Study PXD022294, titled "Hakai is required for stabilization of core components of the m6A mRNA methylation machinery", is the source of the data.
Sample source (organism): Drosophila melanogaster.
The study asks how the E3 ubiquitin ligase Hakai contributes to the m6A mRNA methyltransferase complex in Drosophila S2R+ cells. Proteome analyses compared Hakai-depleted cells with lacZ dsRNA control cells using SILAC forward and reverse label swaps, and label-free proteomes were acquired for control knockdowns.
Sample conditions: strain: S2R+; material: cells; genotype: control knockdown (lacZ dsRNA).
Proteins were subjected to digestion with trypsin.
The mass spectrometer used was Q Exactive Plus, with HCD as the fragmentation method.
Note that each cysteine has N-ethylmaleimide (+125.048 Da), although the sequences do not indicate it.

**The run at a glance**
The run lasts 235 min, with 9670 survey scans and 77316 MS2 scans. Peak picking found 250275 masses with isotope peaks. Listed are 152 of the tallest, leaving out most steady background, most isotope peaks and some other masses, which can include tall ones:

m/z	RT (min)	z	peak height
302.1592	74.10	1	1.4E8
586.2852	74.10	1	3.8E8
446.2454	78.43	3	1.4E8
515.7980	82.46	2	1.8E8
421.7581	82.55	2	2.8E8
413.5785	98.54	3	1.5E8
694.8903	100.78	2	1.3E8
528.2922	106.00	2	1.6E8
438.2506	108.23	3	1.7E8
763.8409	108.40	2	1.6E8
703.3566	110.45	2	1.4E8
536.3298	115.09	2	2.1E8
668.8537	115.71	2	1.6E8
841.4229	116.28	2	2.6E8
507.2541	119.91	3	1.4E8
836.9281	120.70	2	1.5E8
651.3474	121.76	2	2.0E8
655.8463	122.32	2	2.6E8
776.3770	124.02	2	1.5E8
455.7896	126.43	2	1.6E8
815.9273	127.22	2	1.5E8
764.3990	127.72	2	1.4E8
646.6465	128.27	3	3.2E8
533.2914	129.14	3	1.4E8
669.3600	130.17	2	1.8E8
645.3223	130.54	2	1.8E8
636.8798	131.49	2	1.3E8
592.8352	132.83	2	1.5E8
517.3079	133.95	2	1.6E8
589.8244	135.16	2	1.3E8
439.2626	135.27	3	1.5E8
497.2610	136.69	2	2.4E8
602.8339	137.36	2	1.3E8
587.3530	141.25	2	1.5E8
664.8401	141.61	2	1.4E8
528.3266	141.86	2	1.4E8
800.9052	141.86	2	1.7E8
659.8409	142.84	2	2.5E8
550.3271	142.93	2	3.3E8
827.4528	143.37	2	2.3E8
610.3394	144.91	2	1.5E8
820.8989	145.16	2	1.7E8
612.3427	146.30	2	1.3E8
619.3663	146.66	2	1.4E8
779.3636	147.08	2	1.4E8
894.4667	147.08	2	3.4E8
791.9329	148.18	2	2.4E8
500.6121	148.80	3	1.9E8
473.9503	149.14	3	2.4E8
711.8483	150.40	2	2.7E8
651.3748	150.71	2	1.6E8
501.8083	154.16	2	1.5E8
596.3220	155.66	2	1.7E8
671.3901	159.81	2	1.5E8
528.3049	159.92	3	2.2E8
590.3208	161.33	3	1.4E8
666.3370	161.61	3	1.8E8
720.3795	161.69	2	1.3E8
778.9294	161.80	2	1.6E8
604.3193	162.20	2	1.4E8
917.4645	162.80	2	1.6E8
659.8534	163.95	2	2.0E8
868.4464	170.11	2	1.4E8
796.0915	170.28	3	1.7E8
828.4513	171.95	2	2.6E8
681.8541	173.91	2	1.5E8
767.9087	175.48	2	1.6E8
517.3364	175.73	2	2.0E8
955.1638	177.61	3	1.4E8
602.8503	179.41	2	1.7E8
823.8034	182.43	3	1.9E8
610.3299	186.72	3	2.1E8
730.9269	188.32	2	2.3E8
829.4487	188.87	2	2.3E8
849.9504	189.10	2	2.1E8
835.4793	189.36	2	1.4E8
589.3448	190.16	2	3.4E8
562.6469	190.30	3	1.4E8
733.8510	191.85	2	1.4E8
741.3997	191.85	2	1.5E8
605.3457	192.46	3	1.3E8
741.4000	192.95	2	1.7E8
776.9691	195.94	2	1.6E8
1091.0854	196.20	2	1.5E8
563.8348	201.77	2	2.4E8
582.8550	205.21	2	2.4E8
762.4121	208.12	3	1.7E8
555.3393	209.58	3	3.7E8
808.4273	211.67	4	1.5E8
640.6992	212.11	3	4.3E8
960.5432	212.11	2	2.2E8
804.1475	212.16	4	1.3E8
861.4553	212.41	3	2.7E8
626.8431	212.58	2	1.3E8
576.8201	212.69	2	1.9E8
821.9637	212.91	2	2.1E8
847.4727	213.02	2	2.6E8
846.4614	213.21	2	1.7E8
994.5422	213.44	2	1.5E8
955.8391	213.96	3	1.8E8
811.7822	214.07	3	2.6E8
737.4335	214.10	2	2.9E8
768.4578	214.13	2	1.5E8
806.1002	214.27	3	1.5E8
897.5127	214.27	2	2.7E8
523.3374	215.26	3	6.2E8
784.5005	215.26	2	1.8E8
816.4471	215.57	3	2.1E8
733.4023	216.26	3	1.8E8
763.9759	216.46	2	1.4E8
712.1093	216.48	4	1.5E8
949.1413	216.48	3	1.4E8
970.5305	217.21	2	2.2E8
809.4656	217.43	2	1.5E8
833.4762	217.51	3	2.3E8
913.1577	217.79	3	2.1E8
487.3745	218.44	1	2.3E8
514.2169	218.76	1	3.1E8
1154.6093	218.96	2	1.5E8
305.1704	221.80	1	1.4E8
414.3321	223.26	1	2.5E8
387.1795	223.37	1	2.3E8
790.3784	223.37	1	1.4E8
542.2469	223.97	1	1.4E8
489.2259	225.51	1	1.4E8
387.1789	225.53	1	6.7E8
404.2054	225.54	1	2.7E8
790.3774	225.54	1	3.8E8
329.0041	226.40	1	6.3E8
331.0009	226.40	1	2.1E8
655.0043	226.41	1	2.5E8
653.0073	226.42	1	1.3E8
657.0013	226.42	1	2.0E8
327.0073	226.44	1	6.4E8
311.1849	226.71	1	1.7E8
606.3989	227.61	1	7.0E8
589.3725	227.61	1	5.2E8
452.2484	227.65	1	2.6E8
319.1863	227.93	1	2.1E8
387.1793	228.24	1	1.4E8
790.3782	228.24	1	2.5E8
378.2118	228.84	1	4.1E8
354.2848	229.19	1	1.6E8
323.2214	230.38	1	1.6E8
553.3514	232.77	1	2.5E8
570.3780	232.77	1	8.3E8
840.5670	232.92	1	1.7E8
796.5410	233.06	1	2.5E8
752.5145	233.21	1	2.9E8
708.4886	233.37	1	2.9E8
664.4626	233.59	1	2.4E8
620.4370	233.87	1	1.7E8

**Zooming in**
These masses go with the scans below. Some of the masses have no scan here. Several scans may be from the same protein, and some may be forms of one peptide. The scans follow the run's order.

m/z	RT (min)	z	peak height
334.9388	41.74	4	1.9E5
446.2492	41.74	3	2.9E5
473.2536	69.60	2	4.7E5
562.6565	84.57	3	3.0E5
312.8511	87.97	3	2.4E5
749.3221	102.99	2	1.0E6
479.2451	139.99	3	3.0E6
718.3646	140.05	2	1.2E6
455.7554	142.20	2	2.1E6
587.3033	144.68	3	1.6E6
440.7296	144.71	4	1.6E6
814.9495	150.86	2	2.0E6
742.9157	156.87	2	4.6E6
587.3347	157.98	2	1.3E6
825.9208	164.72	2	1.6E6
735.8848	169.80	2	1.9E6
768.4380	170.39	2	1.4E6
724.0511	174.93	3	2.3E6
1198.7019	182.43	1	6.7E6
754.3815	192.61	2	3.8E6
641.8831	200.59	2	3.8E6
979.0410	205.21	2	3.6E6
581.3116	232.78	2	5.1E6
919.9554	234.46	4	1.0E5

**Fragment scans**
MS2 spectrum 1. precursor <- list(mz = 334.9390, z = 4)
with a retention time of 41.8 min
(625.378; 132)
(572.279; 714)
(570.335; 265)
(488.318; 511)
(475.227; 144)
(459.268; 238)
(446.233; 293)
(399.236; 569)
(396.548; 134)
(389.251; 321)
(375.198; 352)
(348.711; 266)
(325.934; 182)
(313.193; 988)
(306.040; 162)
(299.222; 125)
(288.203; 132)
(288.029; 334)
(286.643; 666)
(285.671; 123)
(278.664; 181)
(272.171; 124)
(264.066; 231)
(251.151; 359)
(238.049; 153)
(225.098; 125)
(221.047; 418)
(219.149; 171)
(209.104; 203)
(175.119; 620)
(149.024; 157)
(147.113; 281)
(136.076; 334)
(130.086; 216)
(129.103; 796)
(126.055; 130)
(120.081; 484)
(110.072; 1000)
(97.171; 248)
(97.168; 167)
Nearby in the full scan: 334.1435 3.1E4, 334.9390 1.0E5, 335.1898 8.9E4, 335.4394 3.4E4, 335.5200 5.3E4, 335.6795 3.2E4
Explained peaks: 110.072 [imm H]; 175.119 [y1]; 251.151 [b2]; 288.203 [y2]; 313.193 [y5²⁺]; 348.711 [y6²⁺]; 389.251 [y3]; 399.236 [y7²⁺]; 488.318 [y4]; 625.378 [y5]
ID: LHSTTTAHVTIR (confident)
Source protein: Fat-like cadherin-related tumor suppressor homolog (kug, Q9VW71)

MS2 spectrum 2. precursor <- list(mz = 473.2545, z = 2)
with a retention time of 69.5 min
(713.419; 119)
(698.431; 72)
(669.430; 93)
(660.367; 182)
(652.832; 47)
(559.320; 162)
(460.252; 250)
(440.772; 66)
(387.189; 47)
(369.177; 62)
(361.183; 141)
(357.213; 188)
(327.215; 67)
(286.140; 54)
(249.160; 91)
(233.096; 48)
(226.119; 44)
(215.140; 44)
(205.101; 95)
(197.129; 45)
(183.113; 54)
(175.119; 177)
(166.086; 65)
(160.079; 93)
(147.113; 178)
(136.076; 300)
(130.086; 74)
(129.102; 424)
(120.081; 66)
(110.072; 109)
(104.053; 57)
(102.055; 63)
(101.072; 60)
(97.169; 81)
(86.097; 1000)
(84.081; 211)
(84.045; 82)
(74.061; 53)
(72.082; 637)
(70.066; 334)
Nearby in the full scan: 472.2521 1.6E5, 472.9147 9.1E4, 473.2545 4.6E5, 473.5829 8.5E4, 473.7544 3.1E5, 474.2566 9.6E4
Explained peaks: 72.082 [imm V]; 74.061 [imm T]; 84.045 [imm E-H2O]; 86.097 [imm L/I]; 102.055 [imm E]; 175.119 [y1]; 197.129 [internal LT-H2O]; 215.140 [internal LT]; 286.140 [b3]; 357.213 [internal TVVG]; 361.183 [y3]; 369.177 [b4-H2O]; 387.189 [b4]; 460.252 [y4]; 559.320 [y5]; 660.367 [y6]
ID: GDLTVVGER (confident)
Source protein: LD17001p (rdog, Q961D3)

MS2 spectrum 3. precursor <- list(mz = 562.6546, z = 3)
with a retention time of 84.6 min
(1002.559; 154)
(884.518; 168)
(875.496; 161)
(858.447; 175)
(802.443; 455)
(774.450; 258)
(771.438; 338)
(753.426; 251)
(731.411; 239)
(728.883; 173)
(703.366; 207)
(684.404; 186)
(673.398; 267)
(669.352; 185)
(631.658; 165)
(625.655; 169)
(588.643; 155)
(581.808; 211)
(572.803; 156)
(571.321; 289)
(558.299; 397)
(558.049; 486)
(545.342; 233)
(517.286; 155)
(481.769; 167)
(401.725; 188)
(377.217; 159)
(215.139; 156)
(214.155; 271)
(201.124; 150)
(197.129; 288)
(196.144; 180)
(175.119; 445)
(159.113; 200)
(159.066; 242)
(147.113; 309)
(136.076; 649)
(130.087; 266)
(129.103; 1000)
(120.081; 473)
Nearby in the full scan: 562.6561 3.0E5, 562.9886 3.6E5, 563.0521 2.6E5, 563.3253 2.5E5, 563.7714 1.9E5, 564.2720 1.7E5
Explained peaks: 129.103 [y1-H2O]; 130.087 [y1-NH3]; 147.113 [y1]; 377.217 [b7-H2O²⁺]; 401.725 [y7²⁺]; 571.321 [b5]; 684.404 [b6]; 731.411 [y6]; 753.426 [b7-H2O]; 771.438 [b7]; 802.443 [y7]; 884.518 [b8]; 1002.559 [y9]
ID: RLAETLSLAEKNNVK (probable)
Source protein: Fat-like cadherin-related tumor suppressor homolog (kug, Q9VW71)

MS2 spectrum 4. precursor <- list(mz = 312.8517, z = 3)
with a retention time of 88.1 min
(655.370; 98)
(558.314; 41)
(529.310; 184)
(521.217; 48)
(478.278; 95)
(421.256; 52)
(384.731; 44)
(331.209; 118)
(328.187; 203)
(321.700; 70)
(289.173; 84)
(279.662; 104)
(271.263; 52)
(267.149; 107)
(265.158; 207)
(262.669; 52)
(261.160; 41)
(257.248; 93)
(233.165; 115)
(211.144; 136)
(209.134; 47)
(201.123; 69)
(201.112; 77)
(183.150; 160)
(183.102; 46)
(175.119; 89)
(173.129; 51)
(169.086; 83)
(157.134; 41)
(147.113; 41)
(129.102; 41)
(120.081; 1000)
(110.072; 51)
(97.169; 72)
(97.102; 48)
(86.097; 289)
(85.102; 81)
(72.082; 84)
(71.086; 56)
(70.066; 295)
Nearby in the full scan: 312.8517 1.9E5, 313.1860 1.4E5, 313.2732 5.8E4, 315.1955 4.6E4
Explained peaks: 70.066 [imm P]; 72.082 [imm V]; 86.097 [imm L/I]; 110.072 [imm H]; 120.081 [imm F]; 175.119 [y1]; 183.150 [internal PL-CO]; 211.144 [internal PL]; 279.662 [y4²⁺]; 289.173 [y7³⁺]; 328.187 [y5²⁺]; 384.731 [y6²⁺]; 421.256 [y3]; 558.314 [y4]; 655.370 [y5]
ID: APLPHVFR (confident)
Source protein: FI06577p (CG5535-RC, B5RJ28)

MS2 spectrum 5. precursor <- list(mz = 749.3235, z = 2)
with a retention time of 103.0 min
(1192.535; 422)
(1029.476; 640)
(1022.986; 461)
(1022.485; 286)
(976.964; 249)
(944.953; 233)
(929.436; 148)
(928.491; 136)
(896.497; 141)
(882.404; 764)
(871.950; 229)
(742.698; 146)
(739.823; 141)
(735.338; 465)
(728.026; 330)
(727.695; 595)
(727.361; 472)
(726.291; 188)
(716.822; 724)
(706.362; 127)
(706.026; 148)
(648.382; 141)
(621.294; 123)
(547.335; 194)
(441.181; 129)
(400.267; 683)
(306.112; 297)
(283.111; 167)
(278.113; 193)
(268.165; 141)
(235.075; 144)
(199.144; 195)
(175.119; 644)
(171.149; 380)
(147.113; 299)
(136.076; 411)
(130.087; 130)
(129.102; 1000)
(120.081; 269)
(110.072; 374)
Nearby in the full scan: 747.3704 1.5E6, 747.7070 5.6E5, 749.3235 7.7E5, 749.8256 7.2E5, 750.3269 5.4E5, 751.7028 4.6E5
Explained peaks: 120.081 [imm F]; 136.076 [imm Y]; 175.119 [y1]; 278.113 [a3]; 306.112 [b3]; 621.294 [y6]; 735.338 [y7]; 882.404 [y8]; 1029.476 [y9]; 1192.535 [y10]
ID: ASM(+15.99)YFFNTNSSGR (confident)
Source protein: LD17001p (rdog, Q961D3)

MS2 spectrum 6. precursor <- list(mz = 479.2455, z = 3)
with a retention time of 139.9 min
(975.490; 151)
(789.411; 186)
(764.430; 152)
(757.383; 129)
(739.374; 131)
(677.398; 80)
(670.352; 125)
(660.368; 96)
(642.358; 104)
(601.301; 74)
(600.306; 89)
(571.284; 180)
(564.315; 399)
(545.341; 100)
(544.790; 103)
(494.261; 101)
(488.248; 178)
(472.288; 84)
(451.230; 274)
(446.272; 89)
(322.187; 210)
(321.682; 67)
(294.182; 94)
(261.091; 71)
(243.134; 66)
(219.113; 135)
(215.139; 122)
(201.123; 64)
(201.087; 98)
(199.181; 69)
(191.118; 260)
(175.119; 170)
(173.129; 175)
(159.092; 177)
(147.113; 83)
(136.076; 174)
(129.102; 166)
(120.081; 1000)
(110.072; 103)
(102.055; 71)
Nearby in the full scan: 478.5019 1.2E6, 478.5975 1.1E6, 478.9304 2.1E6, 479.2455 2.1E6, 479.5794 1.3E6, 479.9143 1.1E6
Explained peaks: 102.055 [imm E]; 120.081 [imm F]; 159.092 [imm W]; 175.119 [y1]; 191.118 [a2]; 201.087 [internal AE]; 215.139 [internal EL-CO]; 219.113 [b2]; 243.134 [internal EL]; 321.682 [y5-H2O²⁺]; 488.248 [y7²⁺]; 544.790 [y8²⁺]; 545.341 [y4]; 600.306 [y9-H2O²⁺]; 642.358 [y5-H2O]; 660.368 [y5]; 789.411 [y6]; 975.490 [y7]
ID: FAELWEDELKR (confident)
Source protein: LD17001p (rdog, Q961D3)

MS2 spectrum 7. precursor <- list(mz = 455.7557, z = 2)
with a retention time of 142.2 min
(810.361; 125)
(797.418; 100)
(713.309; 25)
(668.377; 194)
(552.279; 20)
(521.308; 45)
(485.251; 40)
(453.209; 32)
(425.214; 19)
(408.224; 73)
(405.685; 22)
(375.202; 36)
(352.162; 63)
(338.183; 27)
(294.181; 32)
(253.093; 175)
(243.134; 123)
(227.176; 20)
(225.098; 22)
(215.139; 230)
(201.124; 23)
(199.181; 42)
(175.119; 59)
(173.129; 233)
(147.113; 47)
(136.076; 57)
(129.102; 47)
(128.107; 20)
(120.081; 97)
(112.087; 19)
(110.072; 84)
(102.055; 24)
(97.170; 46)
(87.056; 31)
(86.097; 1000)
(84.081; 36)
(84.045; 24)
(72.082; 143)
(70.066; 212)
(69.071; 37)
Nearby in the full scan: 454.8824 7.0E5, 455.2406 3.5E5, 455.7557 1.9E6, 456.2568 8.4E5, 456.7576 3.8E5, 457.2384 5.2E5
Explained peaks: 84.045 [imm E-H2O]; 84.081 [imm K-NH3]; 86.097 [imm L/I]; 87.056 [imm N]; 102.055 [imm E]; 120.081 [imm F]; 129.102 [y1-H2O]; 147.113 [y1]; 215.139 [a2]; 243.134 [b2]; 294.181 [y2]; 375.202 [internal FIN]; 408.224 [y3]; 521.308 [y4]; 668.377 [y5]; 797.418 [y6]
ID: IEFINFK (confident)
Source protein: LD17001p (rdog, Q961D3)

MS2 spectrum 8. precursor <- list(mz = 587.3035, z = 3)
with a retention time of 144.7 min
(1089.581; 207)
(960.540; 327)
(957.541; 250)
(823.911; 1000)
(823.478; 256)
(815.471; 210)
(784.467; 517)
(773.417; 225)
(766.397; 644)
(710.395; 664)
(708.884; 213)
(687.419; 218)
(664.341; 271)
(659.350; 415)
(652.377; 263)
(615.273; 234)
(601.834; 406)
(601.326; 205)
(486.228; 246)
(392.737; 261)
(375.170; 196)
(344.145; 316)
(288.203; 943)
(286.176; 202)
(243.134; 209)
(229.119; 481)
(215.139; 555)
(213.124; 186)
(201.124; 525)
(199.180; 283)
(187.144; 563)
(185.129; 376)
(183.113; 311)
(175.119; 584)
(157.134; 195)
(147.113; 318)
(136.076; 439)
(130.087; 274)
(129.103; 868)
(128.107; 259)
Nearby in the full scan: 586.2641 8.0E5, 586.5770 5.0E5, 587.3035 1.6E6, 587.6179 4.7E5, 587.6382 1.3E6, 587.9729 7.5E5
Explained peaks: 175.119 [y1]; 201.124 [a2]; 215.139 [internal IE-CO]; 229.119 [b2]; 243.134 [internal IE]; 288.203 [y2]; 344.145 [b3]; 601.834 [y10²⁺]; 659.350 [y11²⁺]; 708.884 [y12²⁺]; 710.395 [y6]; 766.397 [y13²⁺]; 823.478 [y7]; 823.911 [y14²⁺]; 960.540 [y8]; 1089.581 [y9]
ID: IDDVDIEHIGLHDLR (confident)
Source protein: LD17001p (rdog, Q961D3)

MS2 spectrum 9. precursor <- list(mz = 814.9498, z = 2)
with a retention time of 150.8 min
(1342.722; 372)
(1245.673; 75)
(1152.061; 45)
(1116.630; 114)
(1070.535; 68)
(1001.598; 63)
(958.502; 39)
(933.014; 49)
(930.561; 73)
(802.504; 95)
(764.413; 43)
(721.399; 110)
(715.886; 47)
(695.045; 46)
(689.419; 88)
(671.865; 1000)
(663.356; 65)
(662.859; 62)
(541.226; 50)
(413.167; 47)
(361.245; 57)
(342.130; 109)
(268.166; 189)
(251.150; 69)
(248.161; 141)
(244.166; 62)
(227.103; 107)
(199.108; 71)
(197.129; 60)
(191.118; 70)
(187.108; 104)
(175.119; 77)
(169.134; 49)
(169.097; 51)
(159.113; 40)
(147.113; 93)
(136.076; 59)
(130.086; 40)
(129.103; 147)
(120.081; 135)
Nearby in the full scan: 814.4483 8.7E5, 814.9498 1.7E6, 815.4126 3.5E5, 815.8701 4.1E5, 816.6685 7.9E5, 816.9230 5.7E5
Explained peaks: 129.103 [y1-H2O]; 130.086 [y1-NH3]; 147.113 [y1]; 159.113 [a2]; 169.097 [b2-H2O]; 169.134 [internal VP-CO]; 187.108 [b2]; 197.129 [internal VP]; 199.108 [internal PE-CO]; 227.103 [internal PE]; 248.161 [y2]; 268.166 [b3-H2O]; 342.130 [internal PED]; 361.245 [y3]; 413.167 [internal PEDA]; 541.226 [internal PEDAQ]; 662.859 [y12-H2O²⁺]; 663.356 [y12-NH3²⁺]; 671.865 [y12²⁺]; 689.419 [y6]; 721.399 [y13²⁺]; 802.504 [y7]; 930.561 [y8]; 1001.598 [y9]; 1116.630 [y10]; 1245.673 [y11]; 1342.722 [y12]
ID: VSVPEDAQLNTLITK with an M+1 precursor (confident)
Source protein: Fat-like cadherin-related tumor suppressor homolog (kug, Q9VW71)

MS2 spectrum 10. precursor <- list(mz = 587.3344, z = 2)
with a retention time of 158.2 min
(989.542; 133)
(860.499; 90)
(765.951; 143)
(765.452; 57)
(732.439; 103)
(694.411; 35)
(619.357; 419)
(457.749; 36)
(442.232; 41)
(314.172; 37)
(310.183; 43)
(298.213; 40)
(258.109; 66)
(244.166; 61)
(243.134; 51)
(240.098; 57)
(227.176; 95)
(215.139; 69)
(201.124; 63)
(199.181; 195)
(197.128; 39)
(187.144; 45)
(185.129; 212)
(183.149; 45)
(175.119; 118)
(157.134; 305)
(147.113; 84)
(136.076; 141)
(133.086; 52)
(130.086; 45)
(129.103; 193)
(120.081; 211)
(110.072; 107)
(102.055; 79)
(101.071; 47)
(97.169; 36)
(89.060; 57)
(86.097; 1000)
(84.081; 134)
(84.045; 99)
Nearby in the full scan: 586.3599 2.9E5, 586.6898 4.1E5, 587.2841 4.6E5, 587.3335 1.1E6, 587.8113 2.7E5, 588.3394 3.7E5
Explained peaks: 84.045 [imm E-H2O]; 86.097 [imm L/I]; 101.071 [imm Q]; 102.055 [imm E]; 120.081 [imm F]; 157.134 [a2]; 175.119 [y1]; 185.129 [b2]; 215.139 [internal IE-CO]; 240.098 [internal EQ-H2O]; 243.134 [internal IE]; 258.109 [internal EQ]; 310.183 [y5²⁺]; 314.172 [b3]; 442.232 [b4]; 619.357 [y5]; 732.439 [y6]; 765.452 [b7]; 860.499 [y7]; 989.542 [y8]
ID: AIEQLPLFSR (confident)
Source protein: Peroxisomal ATPase PEX6 (Pex6, A1Z8D1)

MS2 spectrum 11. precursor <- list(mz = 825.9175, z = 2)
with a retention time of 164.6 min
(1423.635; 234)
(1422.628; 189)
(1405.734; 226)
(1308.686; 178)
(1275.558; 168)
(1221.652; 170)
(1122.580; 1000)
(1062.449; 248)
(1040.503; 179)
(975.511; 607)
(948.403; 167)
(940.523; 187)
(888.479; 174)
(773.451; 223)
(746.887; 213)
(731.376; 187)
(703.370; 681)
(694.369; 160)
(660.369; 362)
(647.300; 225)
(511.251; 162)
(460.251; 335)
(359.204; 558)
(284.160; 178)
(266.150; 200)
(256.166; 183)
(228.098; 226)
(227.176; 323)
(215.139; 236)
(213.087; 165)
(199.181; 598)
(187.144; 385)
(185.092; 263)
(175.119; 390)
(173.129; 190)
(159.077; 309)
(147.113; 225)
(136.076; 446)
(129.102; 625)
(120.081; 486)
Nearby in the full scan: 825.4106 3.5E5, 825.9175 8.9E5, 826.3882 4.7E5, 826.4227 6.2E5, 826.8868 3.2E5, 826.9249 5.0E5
Explained peaks: 120.081 [imm F]; 159.077 [b2]; 175.119 [y1]; 185.092 [internal SP]; 187.144 [internal LT-CO]; 215.139 [internal LT]; 228.098 [b3-H2O]; 266.150 [internal PSV-H2O]; 284.160 [internal PSV]; 359.204 [y3]; 460.251 [y4]; 511.251 [b6-H2O]; 660.369 [y6]; 694.369 [y13-H2O²⁺]; 703.370 [y13²⁺]; 746.887 [y14²⁺]; 773.451 [y7]; 888.479 [y8]; 975.511 [y9]; 1122.580 [y10]; 1221.652 [y11]; 1308.686 [y12]; 1405.734 [y13]
ID: SASPSVFSDLSLTPSR (confident)
Source protein: Fat-like cadherin-related tumor suppressor homolog (kug, Q9VW71)

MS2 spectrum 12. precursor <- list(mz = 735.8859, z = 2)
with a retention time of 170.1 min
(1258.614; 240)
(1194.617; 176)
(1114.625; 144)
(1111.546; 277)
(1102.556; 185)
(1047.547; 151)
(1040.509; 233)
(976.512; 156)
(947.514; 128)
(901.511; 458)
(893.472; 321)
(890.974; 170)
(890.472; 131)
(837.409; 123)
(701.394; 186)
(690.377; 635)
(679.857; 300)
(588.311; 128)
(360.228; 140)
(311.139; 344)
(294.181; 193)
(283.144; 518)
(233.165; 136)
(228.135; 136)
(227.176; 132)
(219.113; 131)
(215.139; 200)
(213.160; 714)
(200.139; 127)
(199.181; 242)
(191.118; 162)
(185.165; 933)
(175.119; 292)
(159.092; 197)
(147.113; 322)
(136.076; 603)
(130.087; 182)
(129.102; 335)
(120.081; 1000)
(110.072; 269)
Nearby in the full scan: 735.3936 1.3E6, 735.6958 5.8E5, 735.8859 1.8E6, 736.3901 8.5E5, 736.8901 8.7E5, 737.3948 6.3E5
Explained peaks: 120.081 [imm F]; 129.102 [y1-H2O]; 130.087 [y1-NH3]; 147.113 [y1]; 185.165 [a2]; 213.160 [b2]; 294.181 [y2]; 360.228 [b3]; 893.472 [y8]; 976.512 [y9-CH4SO]; 1040.509 [y9]; 1047.547 [y10-CH4SO]; 1111.546 [y10]; 1194.617 [y11-CH4SO]; 1258.614 [y11]
ID: IVFAM(+15.99)SNDGLLFK (confident)
Source protein: FI06577p (CG5535-RC, B5RJ28)
Looks chimeric with: ILQNVSILLNADR [z=2] - 175.119 [y1]; 227.176 [b2]; 588.311 [y5]; 701.394 [y6]; 901.511 [y8]; 1114.625 [y10]

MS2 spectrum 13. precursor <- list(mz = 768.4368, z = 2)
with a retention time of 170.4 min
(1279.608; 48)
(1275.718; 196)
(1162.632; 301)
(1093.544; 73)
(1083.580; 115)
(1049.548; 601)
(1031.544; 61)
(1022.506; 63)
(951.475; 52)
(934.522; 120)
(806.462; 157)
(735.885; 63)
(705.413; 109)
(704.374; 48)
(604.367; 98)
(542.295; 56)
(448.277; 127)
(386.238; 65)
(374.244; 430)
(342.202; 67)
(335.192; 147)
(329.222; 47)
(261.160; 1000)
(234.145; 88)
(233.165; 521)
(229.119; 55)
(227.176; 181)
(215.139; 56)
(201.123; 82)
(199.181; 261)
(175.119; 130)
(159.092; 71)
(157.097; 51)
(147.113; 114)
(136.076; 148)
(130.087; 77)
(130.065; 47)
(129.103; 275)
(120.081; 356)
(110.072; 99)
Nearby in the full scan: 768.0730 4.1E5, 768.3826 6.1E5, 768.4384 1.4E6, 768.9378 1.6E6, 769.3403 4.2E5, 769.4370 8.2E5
Explained peaks: 120.081 [imm F]; 129.103 [y1-H2O]; 130.087 [y1-NH3]; 147.113 [y1]; 157.097 [internal GV]; 199.181 [internal LI-CO]; 201.123 [internal ID-CO]; 215.139 [internal IT]; 227.176 [internal LI]; 229.119 [internal ID]; 233.165 [a2]; 234.145 [y2]; 261.160 [b2]; 335.192 [y3]; 342.202 [internal LID]; 374.244 [b3]; 448.277 [y4]; 604.367 [y6]; 705.413 [y7]; 806.462 [y8]; 934.522 [y9]; 1031.544 [y10-H2O]; 1049.548 [y10]; 1162.632 [y11]; 1275.718 [y12]
ID: IFLIDQTTGVITSK (confident)
Source protein: Fat-like cadherin-related tumor suppressor homolog (kug, Q9VW71)

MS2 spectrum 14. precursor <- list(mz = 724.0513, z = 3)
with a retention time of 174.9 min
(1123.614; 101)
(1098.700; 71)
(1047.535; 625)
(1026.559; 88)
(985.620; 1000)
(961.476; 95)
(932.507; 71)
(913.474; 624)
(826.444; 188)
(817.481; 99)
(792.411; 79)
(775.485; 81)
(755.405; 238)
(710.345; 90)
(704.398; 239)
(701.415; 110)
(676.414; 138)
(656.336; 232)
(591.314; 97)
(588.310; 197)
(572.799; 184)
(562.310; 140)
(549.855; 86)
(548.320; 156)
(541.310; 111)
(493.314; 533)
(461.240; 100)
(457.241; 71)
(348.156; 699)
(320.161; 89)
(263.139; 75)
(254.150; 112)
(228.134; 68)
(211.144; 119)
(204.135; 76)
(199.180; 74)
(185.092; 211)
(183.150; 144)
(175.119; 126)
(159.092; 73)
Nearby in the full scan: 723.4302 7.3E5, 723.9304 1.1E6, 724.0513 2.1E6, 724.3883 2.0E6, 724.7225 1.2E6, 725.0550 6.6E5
Explained peaks: 183.150 [internal PL-CO]; 204.135 [y2]; 211.144 [internal PL]; 320.161 [y6-NH3²⁺]; 457.241 [y9²⁺]; 541.310 [y5]; 562.310 [y11²⁺]; 572.799 [b10²⁺]; 591.314 [b5]; 656.336 [y6]; 704.398 [b6]; 755.405 [y7]; 817.481 [b7]; 826.444 [y8]; 913.474 [y9]; 932.507 [b8]; 1026.559 [y10]; 1047.535 [b9]; 1123.614 [y11]
ID: KADIYLLDDPLSAVDTHVGK (confident)
Source protein: LD17001p (rdog, Q961D3)

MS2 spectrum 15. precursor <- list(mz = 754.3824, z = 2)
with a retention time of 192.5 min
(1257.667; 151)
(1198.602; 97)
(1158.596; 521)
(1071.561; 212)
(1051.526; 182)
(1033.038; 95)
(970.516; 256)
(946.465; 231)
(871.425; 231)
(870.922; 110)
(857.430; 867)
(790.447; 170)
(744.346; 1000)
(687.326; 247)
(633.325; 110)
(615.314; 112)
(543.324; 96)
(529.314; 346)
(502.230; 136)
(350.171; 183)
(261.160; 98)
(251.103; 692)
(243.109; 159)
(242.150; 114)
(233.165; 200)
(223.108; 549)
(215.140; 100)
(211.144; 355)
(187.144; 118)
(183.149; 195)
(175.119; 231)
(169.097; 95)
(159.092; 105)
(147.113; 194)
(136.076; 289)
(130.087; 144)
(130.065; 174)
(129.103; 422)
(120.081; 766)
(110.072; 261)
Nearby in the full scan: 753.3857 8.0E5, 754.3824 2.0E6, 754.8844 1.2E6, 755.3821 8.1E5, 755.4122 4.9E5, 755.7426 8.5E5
Explained peaks: 136.076 [imm Y]; 175.119 [y1]; 187.144 [internal TL-CO]; 215.140 [internal TL]; 223.108 [a2]; 251.103 [b2]; 350.171 [b3]; 633.325 [b6-H2O]; 687.326 [y5]; 744.346 [y6]; 857.430 [y7]; 970.516 [y8]; 1071.561 [y9]; 1158.596 [y10]; 1257.667 [y11]
ID: SYVSTLIGGLNCR (confident)
Source protein: LD17001p (rdog, Q961D3)

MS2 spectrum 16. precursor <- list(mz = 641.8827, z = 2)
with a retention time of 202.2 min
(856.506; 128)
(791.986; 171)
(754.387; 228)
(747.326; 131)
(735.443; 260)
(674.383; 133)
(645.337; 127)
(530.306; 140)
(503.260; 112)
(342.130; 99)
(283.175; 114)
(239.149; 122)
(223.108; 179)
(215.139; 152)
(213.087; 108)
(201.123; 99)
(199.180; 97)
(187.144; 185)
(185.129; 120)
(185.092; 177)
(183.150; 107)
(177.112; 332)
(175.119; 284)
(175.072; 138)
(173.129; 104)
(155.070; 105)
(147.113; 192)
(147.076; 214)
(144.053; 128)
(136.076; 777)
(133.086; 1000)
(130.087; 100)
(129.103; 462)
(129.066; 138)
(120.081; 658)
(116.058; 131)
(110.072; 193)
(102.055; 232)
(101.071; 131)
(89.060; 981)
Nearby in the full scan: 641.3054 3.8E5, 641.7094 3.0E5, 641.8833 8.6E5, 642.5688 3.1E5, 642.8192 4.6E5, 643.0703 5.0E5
Explained peaks: no ion series assigned
ID: none found

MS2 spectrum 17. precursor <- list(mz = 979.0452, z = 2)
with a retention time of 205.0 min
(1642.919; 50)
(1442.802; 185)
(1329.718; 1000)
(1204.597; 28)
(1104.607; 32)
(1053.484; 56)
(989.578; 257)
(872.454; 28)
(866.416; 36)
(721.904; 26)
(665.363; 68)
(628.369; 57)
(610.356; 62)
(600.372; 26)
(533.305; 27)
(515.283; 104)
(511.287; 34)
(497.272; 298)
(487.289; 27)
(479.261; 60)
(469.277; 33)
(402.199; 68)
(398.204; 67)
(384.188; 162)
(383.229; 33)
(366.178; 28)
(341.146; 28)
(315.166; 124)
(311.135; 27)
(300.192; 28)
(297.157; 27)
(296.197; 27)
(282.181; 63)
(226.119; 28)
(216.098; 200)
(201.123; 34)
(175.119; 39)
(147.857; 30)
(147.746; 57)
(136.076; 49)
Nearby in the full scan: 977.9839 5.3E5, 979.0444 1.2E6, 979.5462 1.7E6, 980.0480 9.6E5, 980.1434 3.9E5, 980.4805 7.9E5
Explained peaks: 175.119 [y1]; 201.123 [internal SI]; 216.098 [b2]; 226.119 [internal PQ]; 282.181 [internal VSI-H2O]; 297.157 [b3-H2O]; 300.192 [internal VSI]; 315.166 [b3]; 341.146 [internal PQD]; 384.188 [b4-H2O]; 402.199 [b4]; 487.289 [a5]; 497.272 [b5-H2O]; 515.283 [b5]; 533.305 [y5]; 600.372 [a6]; 610.356 [b6-H2O]; 628.369 [b6]; 665.363 [y12²⁺]; 721.904 [y13²⁺]; 989.578 [y9]; 1104.607 [y10]; 1329.718 [y12]; 1442.802 [y13]; 1642.919 [y15]
ID: SQVSIIPQDPVLFSGTLR (confident)
Source protein: LD17001p (rdog, Q961D3)

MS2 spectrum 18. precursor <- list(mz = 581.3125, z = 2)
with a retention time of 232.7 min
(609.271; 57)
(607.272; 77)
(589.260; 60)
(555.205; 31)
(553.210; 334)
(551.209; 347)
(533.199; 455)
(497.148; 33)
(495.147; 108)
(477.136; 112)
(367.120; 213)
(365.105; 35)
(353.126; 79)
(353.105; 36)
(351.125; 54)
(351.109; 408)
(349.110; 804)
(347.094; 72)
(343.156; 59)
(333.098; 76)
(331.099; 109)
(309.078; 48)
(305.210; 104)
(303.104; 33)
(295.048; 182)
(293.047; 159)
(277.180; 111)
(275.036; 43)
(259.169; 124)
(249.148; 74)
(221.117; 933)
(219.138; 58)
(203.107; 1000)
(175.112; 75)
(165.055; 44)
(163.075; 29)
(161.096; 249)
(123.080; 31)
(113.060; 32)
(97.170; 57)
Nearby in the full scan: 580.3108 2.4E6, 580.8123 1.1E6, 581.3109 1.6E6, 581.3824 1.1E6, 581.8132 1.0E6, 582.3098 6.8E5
Explained peaks: no ion series assigned
ID: no reliable match

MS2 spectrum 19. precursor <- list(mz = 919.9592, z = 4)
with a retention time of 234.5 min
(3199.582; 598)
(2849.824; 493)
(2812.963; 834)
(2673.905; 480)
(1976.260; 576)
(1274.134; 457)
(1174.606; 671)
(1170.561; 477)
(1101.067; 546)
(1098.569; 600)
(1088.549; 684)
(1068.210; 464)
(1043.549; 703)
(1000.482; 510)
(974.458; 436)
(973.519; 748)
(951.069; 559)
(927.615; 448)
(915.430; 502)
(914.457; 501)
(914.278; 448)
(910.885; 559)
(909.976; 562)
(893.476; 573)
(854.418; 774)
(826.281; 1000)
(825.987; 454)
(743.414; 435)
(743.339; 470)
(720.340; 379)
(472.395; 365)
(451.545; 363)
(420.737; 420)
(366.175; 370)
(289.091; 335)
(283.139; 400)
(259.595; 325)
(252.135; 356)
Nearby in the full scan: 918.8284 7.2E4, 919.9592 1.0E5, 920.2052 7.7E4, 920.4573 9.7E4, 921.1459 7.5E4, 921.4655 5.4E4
Explained peaks: no ion series assigned
ID: not identified

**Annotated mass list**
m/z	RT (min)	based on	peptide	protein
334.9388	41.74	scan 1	LHSTTTAHVTIR	kug
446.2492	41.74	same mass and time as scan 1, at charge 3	LHSTTTAHVTIR	kug
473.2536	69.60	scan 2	GDLTVVGER	rdog
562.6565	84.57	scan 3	RLAETLSLAEKNNVK	kug
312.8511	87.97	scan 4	APLPHVFR	FI06577p (B5RJ28)
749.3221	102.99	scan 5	ASM(+15.99)YFFNTNSSGR	rdog
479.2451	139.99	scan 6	FAELWEDELKR	rdog
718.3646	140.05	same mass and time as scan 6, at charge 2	FAELWEDELKR	rdog
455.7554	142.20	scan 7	IEFINFK	rdog
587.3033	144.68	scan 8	IDDVDIEHIGLHDLR	rdog
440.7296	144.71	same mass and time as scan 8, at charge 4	IDDVDIEHIGLHDLR	rdog
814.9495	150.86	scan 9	VSVPEDAQLNTLITK with an M+1 precursor	kug
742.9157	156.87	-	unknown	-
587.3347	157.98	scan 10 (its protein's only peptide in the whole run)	AIEQLPLFSR	Pex6 (rests on one peptide)
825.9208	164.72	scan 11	SASPSVFSDLSLTPSR	kug
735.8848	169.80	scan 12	IVFAM(+15.99)SNDGLLFK	FI06577p (B5RJ28)
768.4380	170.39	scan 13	IFLIDQTTGVITSK	kug
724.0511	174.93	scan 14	KADIYLLDDPLSAVDTHVGK	rdog
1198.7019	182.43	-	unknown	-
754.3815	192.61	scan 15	SYVSTLIGGLNCR	rdog
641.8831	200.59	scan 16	unknown	-
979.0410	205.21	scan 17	SQVSIIPQDPVLFSGTLR	rdog
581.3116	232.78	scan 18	unknown	-
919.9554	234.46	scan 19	unknown	-

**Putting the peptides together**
- Scans 1, 3, 9, 11 and 13: 5 peptides of Fat-like cadherin-related tumor suppressor homolog (kug, Q9VW71). These scans cover residues 732-762, 1910-1921, 2598-2611 and 3176-3190 of its 4699 residues.
- Scans 2, 5, 6, 7, 8, 14, 15 and 17: 8 peptides of LD17001p (rdog, Q961D3). These scans cover residues 62-72, 563-571, 592-611, 863-875, 1098-1104, 1157-1189 and 1214-1226 of its 1374 residues.
- Scans 4 and 12: 2 peptides of FI06577p (CG5535-RC, B5RJ28). These scans cover residues 317-324 and 357-369 of its 633 residues.